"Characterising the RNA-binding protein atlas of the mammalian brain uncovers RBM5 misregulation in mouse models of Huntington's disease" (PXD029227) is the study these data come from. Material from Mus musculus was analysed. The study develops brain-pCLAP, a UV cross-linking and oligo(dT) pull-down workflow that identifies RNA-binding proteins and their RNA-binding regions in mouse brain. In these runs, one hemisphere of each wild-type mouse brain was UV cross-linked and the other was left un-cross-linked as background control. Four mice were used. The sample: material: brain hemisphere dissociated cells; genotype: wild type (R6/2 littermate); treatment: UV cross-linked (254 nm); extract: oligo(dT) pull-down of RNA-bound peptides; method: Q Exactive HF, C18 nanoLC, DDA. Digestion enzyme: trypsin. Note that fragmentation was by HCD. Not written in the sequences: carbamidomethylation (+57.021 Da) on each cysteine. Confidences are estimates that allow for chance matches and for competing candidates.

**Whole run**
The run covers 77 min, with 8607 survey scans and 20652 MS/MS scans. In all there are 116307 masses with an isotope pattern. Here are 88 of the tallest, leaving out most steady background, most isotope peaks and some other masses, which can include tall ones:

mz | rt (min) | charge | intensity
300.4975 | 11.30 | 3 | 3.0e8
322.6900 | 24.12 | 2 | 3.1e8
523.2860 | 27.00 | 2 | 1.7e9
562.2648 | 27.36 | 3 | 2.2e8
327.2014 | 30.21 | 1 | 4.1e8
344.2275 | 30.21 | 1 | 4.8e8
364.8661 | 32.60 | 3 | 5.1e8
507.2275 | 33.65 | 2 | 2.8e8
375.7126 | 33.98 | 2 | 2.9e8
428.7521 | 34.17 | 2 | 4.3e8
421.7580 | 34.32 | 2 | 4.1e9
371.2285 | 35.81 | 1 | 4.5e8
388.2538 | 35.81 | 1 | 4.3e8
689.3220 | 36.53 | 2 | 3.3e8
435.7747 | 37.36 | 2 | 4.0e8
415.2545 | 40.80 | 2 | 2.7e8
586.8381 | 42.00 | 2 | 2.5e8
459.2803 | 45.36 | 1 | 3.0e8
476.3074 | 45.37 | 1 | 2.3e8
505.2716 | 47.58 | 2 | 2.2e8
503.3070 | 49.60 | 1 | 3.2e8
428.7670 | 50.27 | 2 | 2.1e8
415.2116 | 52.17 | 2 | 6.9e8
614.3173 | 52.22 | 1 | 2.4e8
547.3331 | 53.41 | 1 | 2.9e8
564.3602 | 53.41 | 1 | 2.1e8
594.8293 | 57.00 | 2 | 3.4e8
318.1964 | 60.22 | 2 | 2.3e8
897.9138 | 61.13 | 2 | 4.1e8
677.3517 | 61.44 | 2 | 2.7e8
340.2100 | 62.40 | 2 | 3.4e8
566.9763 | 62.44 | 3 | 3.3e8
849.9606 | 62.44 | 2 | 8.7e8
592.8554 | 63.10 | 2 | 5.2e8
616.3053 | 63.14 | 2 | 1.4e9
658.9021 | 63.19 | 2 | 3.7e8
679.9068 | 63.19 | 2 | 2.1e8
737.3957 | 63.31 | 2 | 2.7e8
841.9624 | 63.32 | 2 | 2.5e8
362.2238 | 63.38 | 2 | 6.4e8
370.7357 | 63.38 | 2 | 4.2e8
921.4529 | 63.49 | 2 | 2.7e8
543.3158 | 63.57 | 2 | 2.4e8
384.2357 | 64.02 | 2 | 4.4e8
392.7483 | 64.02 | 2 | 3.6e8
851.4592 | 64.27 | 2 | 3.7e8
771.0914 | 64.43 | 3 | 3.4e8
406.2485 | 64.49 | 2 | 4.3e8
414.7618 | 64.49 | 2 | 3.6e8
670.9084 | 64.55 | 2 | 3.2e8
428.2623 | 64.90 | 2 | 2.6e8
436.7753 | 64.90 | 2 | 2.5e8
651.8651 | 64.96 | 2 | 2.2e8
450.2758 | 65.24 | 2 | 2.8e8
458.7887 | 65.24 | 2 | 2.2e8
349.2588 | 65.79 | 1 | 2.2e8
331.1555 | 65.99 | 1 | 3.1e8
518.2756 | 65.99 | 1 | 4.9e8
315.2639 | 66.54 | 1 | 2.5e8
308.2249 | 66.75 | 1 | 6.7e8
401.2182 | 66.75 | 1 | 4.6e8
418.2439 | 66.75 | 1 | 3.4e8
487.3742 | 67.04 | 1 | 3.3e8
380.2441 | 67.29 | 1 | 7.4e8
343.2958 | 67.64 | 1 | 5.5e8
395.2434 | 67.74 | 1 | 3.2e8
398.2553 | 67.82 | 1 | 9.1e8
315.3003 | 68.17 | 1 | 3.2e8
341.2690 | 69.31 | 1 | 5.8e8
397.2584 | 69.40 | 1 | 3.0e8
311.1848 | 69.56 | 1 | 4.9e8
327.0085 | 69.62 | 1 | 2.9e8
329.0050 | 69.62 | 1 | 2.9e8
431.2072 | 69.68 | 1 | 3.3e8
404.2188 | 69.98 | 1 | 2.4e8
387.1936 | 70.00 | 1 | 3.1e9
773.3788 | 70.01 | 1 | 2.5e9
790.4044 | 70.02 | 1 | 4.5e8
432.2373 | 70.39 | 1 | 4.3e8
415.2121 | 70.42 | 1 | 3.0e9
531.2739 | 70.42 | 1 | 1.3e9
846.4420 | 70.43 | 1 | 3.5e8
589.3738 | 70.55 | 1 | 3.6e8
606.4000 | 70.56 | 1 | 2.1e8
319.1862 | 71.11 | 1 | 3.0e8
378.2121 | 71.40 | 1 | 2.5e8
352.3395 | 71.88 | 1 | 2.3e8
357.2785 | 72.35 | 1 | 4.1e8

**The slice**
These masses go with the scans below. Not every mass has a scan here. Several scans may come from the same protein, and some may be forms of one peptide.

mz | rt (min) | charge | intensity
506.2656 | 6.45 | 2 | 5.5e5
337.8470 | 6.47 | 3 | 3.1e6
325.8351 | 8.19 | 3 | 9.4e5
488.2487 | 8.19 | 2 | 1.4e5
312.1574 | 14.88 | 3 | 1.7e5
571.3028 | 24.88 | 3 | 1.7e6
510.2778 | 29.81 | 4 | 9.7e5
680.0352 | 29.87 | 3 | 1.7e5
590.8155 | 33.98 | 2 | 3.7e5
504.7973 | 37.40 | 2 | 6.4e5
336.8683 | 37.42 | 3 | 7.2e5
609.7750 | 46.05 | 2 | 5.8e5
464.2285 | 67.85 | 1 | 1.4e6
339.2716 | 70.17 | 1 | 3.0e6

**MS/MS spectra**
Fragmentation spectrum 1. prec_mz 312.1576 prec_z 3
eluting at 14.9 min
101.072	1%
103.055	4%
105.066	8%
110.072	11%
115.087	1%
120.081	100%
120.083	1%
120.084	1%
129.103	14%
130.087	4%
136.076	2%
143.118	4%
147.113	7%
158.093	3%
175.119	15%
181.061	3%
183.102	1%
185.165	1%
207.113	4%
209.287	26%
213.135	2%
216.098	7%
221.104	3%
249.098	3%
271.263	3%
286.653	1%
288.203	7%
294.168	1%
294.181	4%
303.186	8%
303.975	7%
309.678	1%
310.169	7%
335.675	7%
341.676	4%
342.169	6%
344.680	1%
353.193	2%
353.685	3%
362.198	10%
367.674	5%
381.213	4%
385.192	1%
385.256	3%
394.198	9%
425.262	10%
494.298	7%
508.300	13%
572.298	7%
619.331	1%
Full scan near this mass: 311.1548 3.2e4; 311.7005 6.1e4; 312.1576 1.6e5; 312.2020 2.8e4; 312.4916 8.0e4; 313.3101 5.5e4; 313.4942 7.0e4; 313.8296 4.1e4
Fragment ions:
y1 +R	175.119
y2 +L	288.203
y3 +H	425.262
y3²⁺	213.135
y4 +M(ox)	572.298
y4²⁺	286.653
y6²⁺ +SQ	394.198
y1-NH3	158.093
y4-CH4SO	508.300
y5-NH3²⁺	342.169
y6-CH4SO²⁺	362.198
y6-H2O²⁺	385.192
a2	207.113
internal SQ	216.098
immonium Q	101.072
immonium H	110.072
immonium F	120.081
Proposed peptide: FSQM(ox)HLR (99%)
Protein: Diacylglycerol kinase (Dgkz, A2AHJ7)

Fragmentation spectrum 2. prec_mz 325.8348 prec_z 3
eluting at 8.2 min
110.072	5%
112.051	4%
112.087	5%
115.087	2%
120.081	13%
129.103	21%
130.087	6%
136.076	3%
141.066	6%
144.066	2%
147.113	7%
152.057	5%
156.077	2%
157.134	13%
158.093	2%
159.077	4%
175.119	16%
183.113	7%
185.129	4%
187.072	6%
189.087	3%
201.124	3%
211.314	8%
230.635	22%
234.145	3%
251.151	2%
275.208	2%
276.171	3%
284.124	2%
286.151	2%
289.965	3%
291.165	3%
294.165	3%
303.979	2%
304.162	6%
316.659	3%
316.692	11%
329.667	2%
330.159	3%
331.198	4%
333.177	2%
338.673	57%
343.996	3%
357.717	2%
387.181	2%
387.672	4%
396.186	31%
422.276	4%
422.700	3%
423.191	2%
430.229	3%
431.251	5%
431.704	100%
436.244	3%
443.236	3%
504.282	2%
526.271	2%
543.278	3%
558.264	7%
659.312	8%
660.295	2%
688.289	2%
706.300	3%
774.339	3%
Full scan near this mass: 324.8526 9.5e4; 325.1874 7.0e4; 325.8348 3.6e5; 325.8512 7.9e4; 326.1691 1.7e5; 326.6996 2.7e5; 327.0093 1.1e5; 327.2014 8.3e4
Fragment ions:
y1 +R	175.119
y2 +E	304.162
y3²⁺ +R	230.635
y5²⁺ +TD	338.673
y6²⁺ +D	396.186
y7²⁺ +A	431.704
b2 +LA	185.129
y1-NH3	158.093
y2-H2O	286.151
y3-NH3	443.236
y4-NH3	558.264
y5-NH3	659.312
y5-H2O²⁺	329.667
y5-NH3²⁺	330.159
y6-NH3	774.339
y6-H2O²⁺	387.181
y6-NH3²⁺	387.672
y7-H2O²⁺	422.700
y7-NH3²⁺	423.191
a2	157.134
internal AD-CO	159.077
internal AD	187.072
immonium R-NH3	112.087
Proposed peptide: LADTDRER (99%)
Protein: CUGBP Elav-like family member 6 (Celf6, Q7TN33)

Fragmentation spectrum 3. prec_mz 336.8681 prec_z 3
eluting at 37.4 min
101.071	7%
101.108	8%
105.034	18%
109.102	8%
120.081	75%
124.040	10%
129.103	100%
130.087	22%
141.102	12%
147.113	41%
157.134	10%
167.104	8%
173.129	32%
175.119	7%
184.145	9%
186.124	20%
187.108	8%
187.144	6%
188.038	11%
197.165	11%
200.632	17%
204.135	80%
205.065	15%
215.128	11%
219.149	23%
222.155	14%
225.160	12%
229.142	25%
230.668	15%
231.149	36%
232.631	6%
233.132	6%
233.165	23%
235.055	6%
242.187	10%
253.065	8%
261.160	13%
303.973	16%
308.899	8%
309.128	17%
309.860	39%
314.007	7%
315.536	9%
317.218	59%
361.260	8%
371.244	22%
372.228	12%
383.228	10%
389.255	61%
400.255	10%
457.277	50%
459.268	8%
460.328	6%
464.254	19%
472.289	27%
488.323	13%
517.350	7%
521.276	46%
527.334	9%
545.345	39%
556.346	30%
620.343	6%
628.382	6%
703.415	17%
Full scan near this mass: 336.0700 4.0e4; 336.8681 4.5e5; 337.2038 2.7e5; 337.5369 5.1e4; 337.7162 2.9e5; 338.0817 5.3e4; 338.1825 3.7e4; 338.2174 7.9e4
Fragment ions:
y1 +K	147.113
y2 +G	204.135
y3 +L	317.218
y4 +M(ox)	464.254
y4²⁺	232.631
y5 +G	521.276
y6 +V	620.343
b2 +KL	242.187
b3 +F	389.255
b4 +V	488.323
b5 +G	545.345
y1-H2O	129.103
y1-NH3	130.087
y2-NH3	187.108
y4-CH4SO	400.255
y4-CH4SO²⁺	200.632
y5-CH4SO	457.277
y6-CH4SO	556.346
y7-CH4SO	703.415
b2-NH3	225.160
b3-H2O	371.244
b3-NH3	372.228
b3-H2O²⁺	186.124
b5-H2O	527.334
b6-CH4SO	628.382
a1	101.108
a3	361.260
a4	460.328
a5	517.350
precursor-CH4SO³⁺	315.536
internal GM(ox)	205.065
internal LF-CO	233.165
internal LF	261.160
immonium F	120.081
Proposed peptide: KLFVGM(ox)LGK (99%)
Protein: CUGBP Elav-like family member 6 (Celf6, Q7TN33) (or a close relative)

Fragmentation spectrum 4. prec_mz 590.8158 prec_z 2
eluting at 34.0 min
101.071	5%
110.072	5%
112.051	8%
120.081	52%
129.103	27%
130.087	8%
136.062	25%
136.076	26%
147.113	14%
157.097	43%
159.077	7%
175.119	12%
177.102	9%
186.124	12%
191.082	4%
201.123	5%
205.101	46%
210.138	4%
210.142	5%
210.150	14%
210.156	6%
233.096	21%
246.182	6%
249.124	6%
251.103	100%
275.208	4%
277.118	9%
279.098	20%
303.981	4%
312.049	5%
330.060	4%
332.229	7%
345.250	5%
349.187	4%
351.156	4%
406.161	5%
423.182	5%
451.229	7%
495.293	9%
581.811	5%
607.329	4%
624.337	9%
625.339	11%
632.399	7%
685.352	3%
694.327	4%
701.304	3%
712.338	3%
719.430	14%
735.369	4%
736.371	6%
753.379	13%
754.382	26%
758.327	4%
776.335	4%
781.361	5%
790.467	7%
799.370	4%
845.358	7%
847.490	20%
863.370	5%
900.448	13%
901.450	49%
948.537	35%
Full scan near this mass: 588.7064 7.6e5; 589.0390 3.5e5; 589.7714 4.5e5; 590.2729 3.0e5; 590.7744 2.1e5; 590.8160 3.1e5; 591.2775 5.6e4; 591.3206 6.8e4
Fragment ions:
y1 +K	147.113
y2 +V	246.182
y3 +V	345.250
y6 +SSL	632.399
y7 +S	719.430
y8 +A	790.467
y9 +G	847.490
y10 +T	948.537
b2 +TM	233.096
y1-H2O	129.103
y1-NH3	130.087
a2	205.101
precursor-H2O²⁺	581.811
Proposed peptide: TMTGASSSLVVK (99%)
Protein: CUGBP Elav-like family member 6 (Celf6, Q7TN33)

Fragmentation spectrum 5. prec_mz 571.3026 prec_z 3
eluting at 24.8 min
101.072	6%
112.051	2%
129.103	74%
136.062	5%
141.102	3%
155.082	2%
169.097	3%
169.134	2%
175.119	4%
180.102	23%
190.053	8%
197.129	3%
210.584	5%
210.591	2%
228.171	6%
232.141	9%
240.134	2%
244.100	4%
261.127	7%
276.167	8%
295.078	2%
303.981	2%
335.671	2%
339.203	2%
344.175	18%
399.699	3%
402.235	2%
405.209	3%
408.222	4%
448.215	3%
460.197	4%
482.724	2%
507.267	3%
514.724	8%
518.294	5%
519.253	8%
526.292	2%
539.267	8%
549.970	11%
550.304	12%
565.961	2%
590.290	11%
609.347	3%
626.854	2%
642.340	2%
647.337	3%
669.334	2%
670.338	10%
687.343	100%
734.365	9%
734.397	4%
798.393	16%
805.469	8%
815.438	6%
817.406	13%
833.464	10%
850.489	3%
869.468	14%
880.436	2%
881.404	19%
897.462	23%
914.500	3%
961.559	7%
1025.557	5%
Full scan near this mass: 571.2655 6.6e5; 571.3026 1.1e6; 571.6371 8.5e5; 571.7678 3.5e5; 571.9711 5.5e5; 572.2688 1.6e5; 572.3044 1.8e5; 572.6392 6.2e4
Fragment ions:
y1 +R	175.119
y2 +G	232.141
y4 +SE	448.215
y5 +A	519.253
y6 +A	590.290
y7 +P	687.343
y7²⁺	344.175
y8 +K	815.438
y8²⁺	408.222
y9 +V	914.500
y12²⁺ +PIQ	626.854
b1 +(ac)-M(ox)	190.053
b3 +NR	460.197
b5 +PI	670.338
b5²⁺	335.671
b6 +Q	798.393
b6²⁺	399.699
b7 +V	897.462
b8 +K	1025.557
y7-H2O	669.334
b6-CH4SO	734.397
b7-CH4SO	833.464
b7-NH3	880.436
b8-CH4SO	961.559
a5	642.340
a7	869.468
precursor-CH4SO³⁺	549.970
internal PA-CO	141.102
internal PA	169.097
internal VK	228.171
internal PAA	240.134
internal PIQ	339.203
immonium Q	101.072
precursor-CH4SO³⁺ iso1	550.304
Proposed peptide: (ac)-M(ox)NRPIQVKPAASEGR (99%)
Protein: CUGBP Elav-like family member 6 (Celf6, Q7TN33)

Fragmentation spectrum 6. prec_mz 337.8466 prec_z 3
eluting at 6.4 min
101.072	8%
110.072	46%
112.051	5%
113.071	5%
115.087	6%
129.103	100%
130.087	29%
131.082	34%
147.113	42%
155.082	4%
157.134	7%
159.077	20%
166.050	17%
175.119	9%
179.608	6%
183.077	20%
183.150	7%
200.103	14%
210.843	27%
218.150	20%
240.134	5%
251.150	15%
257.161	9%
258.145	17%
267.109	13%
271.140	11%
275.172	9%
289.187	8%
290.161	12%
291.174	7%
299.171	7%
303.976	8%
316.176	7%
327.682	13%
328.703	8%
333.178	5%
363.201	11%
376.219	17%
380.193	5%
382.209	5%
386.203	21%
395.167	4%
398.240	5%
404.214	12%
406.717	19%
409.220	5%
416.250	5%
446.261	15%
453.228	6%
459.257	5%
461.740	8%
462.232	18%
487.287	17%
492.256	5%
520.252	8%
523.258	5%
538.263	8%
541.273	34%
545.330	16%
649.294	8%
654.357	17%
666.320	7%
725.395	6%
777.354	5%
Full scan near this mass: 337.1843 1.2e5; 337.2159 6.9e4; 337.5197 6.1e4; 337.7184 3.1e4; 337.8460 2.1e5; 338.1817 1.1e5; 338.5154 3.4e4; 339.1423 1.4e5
Fragment ions:
y1 +K	147.113
y2 +Q	275.172
y3 +E	404.214
y4 +H	541.273
y4²⁺	271.140
y5 +L	654.357
y5²⁺	327.682
y6 +A	725.395
y6²⁺	363.201
y7²⁺ +S	406.717
b2 +AQ	200.103
y1-H2O	129.103
y1-NH3	130.087
y2-H2O	257.161
y2-NH3	258.145
y3-H2O	386.203
y4-H2O	523.258
y8-H2O²⁺	461.740
y8-NH3²⁺	462.232
b2-NH3	183.077
internal SA-CO	131.082
internal SA	159.077
internal LH	251.150
internal HE	267.109
internal LHE	380.193
internal HEQ	395.167
internal SALH	409.220
immonium Q	101.072
immonium H	110.072
Proposed peptide: AQSALHEQK (99%)
Protein: CUGBP Elav-like family member 6 (Celf6, Q7TN33) (or a close relative)

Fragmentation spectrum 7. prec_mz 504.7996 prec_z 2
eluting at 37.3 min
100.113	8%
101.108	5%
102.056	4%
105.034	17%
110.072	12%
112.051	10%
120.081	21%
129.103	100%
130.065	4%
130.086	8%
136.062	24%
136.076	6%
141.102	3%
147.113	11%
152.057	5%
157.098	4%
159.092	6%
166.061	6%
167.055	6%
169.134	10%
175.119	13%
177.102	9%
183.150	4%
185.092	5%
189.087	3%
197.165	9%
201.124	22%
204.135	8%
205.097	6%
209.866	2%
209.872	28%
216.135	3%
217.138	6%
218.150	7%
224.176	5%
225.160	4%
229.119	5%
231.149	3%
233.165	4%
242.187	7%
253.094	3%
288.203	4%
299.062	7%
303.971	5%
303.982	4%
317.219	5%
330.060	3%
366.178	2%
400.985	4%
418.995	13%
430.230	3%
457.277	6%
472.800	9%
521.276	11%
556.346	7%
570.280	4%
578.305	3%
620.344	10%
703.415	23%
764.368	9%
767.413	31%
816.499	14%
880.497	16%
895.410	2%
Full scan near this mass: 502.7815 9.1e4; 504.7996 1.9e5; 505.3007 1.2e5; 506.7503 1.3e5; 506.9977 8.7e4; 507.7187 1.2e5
The same neutral mass as scan 3, in a different charge state and at about the same time. Shared peaks include that scan's b2, y1, y2, y3, y5 and y6.
Fragment ions:
y1 +K	147.113
y2 +G	204.135
y3 +L	317.219
y5 +GM(ox)	521.276
y6 +V	620.344
y7 +F	767.413
y8 +L	880.497
b2 +KL	242.187
y1-H2O	129.103
y1-NH3	130.086
y5-CH4SO	457.277
y6-CH4SO	556.346
y7-CH4SO	703.415
y8-CH4SO	816.499
b2-H2O	224.176
b2-NH3	225.160
a1	101.108
precursor-CH4SO²⁺	472.800
immonium F	120.081
Proposed peptide: KLFVGM(ox)LGK (99%)
Protein: CUGBP Elav-like family member 6 (Celf6, Q7TN33) (or a close relative)

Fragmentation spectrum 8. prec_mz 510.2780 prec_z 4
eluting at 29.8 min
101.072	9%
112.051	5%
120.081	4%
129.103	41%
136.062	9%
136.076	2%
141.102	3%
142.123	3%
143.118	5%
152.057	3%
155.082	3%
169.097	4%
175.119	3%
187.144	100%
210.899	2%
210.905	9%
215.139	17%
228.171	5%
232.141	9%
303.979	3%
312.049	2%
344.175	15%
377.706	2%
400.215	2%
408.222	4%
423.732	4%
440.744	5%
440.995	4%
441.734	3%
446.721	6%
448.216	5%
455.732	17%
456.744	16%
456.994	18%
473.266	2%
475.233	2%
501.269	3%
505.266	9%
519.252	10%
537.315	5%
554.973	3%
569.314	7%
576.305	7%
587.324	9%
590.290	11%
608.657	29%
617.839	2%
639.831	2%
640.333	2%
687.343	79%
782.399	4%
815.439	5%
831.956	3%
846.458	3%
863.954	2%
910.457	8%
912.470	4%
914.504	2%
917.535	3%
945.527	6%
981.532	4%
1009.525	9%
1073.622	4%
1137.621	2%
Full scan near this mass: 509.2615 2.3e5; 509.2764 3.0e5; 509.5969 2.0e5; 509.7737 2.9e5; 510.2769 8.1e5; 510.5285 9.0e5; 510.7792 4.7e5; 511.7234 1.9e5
Against scan 5, the neutral mass is about 326.20 Da heavier. The peaks in common include scan 5's y4, y5, y6, y7, y7²⁺, y8, y8²⁺ and y9.
Fragment ions:
y1 +R	175.119
y2 +G	232.141
y4 +SE	448.216
y5 +A	519.252
y6 +A	590.290
y7 +P	687.343
y7²⁺	344.175
y8 +K	815.439
y8²⁺	408.222
y9 +V	914.504
y16²⁺	863.954
y16³⁺	576.305
y17³⁺ +P	608.657
y17⁴⁺	456.744
b2 +TL	215.139
y16-CH4SO²⁺	831.956
a2	187.144
internal PA-CO	141.102
internal PG	155.082
internal PA	169.097
internal VK	228.171
immonium Q	101.072
y17⁴⁺ iso1	456.994
Proposed peptide: TLPGM(ox)NRPIQVKPAASEGR (99%)
Protein: CUGBP Elav-like family member 6 (Celf6, Q7TN33)

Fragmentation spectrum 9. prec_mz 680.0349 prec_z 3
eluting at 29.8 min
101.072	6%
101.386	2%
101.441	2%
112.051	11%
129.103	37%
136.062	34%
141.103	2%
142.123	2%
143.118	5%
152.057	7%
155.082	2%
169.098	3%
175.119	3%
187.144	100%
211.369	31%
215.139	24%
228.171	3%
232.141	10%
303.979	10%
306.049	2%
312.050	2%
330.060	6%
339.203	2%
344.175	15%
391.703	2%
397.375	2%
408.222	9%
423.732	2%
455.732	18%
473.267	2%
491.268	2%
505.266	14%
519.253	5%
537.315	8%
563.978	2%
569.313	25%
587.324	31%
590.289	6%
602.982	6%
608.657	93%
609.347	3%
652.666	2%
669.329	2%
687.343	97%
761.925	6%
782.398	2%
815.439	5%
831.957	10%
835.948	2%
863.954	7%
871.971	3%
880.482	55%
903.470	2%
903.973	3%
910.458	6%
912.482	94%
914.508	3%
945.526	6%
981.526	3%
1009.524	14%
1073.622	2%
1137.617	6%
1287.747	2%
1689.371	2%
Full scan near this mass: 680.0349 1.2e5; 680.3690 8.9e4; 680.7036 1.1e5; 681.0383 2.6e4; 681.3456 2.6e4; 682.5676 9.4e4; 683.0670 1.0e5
Same neutral mass as scan 8, in a different charge state and at about the same time. The peaks in common include that scan's y6, y7, y7²⁺, y8, y8²⁺, y9, y16²⁺ and y17³⁺.
Fragment ions:
y1 +R	175.119
y2 +G	232.141
y5 +ASE	519.253
y6 +A	590.289
y7 +P	687.343
y7²⁺	344.175
y8 +K	815.439
y8²⁺	408.222
y9 +V	914.508
y14²⁺	761.925
y16²⁺ +GM(ox)	863.954
y17²⁺ +P	912.482
y17³⁺	608.657
b2 +TL	215.139
b17²⁺	903.973
y7-H2O	669.329
y16-CH4SO²⁺	831.957
y17-CH4SO²⁺	880.482
y17-H2O²⁺	903.470
b12-CH4SO	1287.747
a2	187.144
internal PA-CO	141.103
internal PG	155.082
internal PA	169.098
internal VK	228.171
internal PIQ	339.203
immonium Q	101.072
Proposed peptide: TLPGM(ox)NRPIQVKPAASEGR (99%)
Protein: CUGBP Elav-like family member 6 (Celf6, Q7TN33)

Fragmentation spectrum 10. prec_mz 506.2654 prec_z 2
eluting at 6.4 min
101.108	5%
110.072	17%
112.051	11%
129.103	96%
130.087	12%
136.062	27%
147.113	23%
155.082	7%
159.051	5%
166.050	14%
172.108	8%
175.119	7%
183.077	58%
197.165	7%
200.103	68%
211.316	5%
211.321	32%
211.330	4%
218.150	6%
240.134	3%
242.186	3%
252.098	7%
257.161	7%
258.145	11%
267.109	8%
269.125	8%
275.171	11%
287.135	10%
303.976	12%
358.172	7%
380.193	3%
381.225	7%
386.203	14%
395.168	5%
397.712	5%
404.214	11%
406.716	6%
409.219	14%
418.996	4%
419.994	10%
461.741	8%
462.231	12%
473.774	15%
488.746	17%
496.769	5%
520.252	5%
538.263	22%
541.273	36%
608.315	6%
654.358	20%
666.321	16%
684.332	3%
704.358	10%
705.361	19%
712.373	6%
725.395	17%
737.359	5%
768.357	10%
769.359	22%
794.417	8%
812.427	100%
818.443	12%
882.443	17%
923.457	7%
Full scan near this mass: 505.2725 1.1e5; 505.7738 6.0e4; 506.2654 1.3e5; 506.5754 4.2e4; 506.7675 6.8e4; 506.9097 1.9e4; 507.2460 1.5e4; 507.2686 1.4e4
Same neutral mass as scan 6, at another charge and at about the same time. The peaks in common include scan 6's b2, y1, y2, y3, y4, y5, y6 and y7²⁺.
Fragment ions:
y1 +K	147.113
y2 +Q	275.171
y3 +E	404.214
y4 +H	541.273
y5 +L	654.358
y6 +A	725.395
y7 +S	812.427
y7²⁺	406.716
b2 +AQ	200.103
b3 +S	287.135
b4 +A	358.172
b6 +LH	608.315
b7 +E	737.359
y1-H2O	129.103
y1-NH3	130.087
y2-H2O	257.161
y2-NH3	258.145
y3-H2O	386.203
y7-H2O	794.417
y7-H2O²⁺	397.712
y8-NH3	923.457
y8-H2O²⁺	461.741
y8-NH3²⁺	462.231
b2-NH3	183.077
b3-H2O	269.125
a2	172.108
internal HE	267.109
internal LHE	380.193
internal HEQ	395.168
internal SALH	409.219
immonium K	101.108
immonium H	110.072
Proposed peptide: AQSALHEQK (99%)
Protein: CUGBP Elav-like family member 6 (Celf6, Q7TN33) (or a close relative)

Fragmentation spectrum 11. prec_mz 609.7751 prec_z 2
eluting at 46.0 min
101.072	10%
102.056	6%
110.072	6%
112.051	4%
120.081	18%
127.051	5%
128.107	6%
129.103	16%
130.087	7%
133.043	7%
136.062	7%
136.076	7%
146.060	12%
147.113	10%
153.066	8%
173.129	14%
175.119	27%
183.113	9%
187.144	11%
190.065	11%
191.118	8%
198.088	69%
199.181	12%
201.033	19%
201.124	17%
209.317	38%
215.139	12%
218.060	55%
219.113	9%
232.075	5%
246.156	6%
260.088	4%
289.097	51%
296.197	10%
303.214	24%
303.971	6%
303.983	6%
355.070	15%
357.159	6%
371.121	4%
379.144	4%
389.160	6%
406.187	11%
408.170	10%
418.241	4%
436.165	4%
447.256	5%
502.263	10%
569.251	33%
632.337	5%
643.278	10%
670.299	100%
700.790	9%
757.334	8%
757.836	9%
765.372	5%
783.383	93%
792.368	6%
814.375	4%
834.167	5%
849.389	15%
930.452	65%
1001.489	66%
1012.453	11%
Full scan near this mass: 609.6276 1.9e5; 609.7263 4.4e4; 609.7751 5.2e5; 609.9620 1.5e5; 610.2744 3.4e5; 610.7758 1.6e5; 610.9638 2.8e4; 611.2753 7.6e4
Fragment ions:
y1 +R	175.119
y2 +A	246.156
y3 +C	406.187
y4 +Y	569.251
y5 +T	670.299
y6 +L	783.383
y7 +F	930.452
y8 +A	1001.489
b2 +GC	218.060
b3 +A	289.097
b4 +F	436.165
y3-NH3	389.160
y6-H2O	765.372
a2	190.065
a4	408.170
internal LT-CO	187.144
internal AF-CO	191.118
internal LT	215.139
internal AF	219.113
internal CA	232.075
internal CAF	379.144
immonium F	120.081
immonium C(cam)	133.043
immonium Y	136.076
Proposed peptide: GCAFLTYCAR (99%)
Protein: CUGBP Elav-like family member 6 (Celf6, Q7TN33) (or a close relative)

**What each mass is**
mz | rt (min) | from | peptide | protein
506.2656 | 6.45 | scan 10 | AQSALHEQK | Celf6 (or a close relative)
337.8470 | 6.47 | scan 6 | AQSALHEQK | Celf6 (or a close relative)
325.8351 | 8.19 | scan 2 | LADTDRER | Celf6
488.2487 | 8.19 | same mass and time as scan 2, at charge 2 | LADTDRER | Celf6
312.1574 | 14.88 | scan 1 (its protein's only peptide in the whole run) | FSQM(ox)HLR | Dgkz (rests on one peptide)
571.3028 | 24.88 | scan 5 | (ac)-M(ox)NRPIQVKPAASEGR | Celf6
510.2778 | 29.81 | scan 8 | TLPGM(ox)NRPIQVKPAASEGR | Celf6
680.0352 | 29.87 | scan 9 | TLPGM(ox)NRPIQVKPAASEGR | Celf6
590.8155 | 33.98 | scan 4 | TMTGASSSLVVK | Celf6
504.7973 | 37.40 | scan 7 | KLFVGM(ox)LGK | Celf6 (or a close relative)
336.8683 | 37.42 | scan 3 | KLFVGM(ox)LGK | Celf6 (or a close relative)
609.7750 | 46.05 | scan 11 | GCAFLTYCAR | Celf6 (or a close relative)
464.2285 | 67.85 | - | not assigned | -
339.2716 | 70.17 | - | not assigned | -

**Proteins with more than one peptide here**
- Scans 2, 3, 4, 5, 6, 7, 8, 9, 10 and 11: 7 peptides of CUGBP Elav-like family member 6 (Celf6, Q7TN33). These scans cover residues 88-97, 103-130, 135-143 and 199-218 of its 460 residues. 3 of the peptides could also come from a close relative.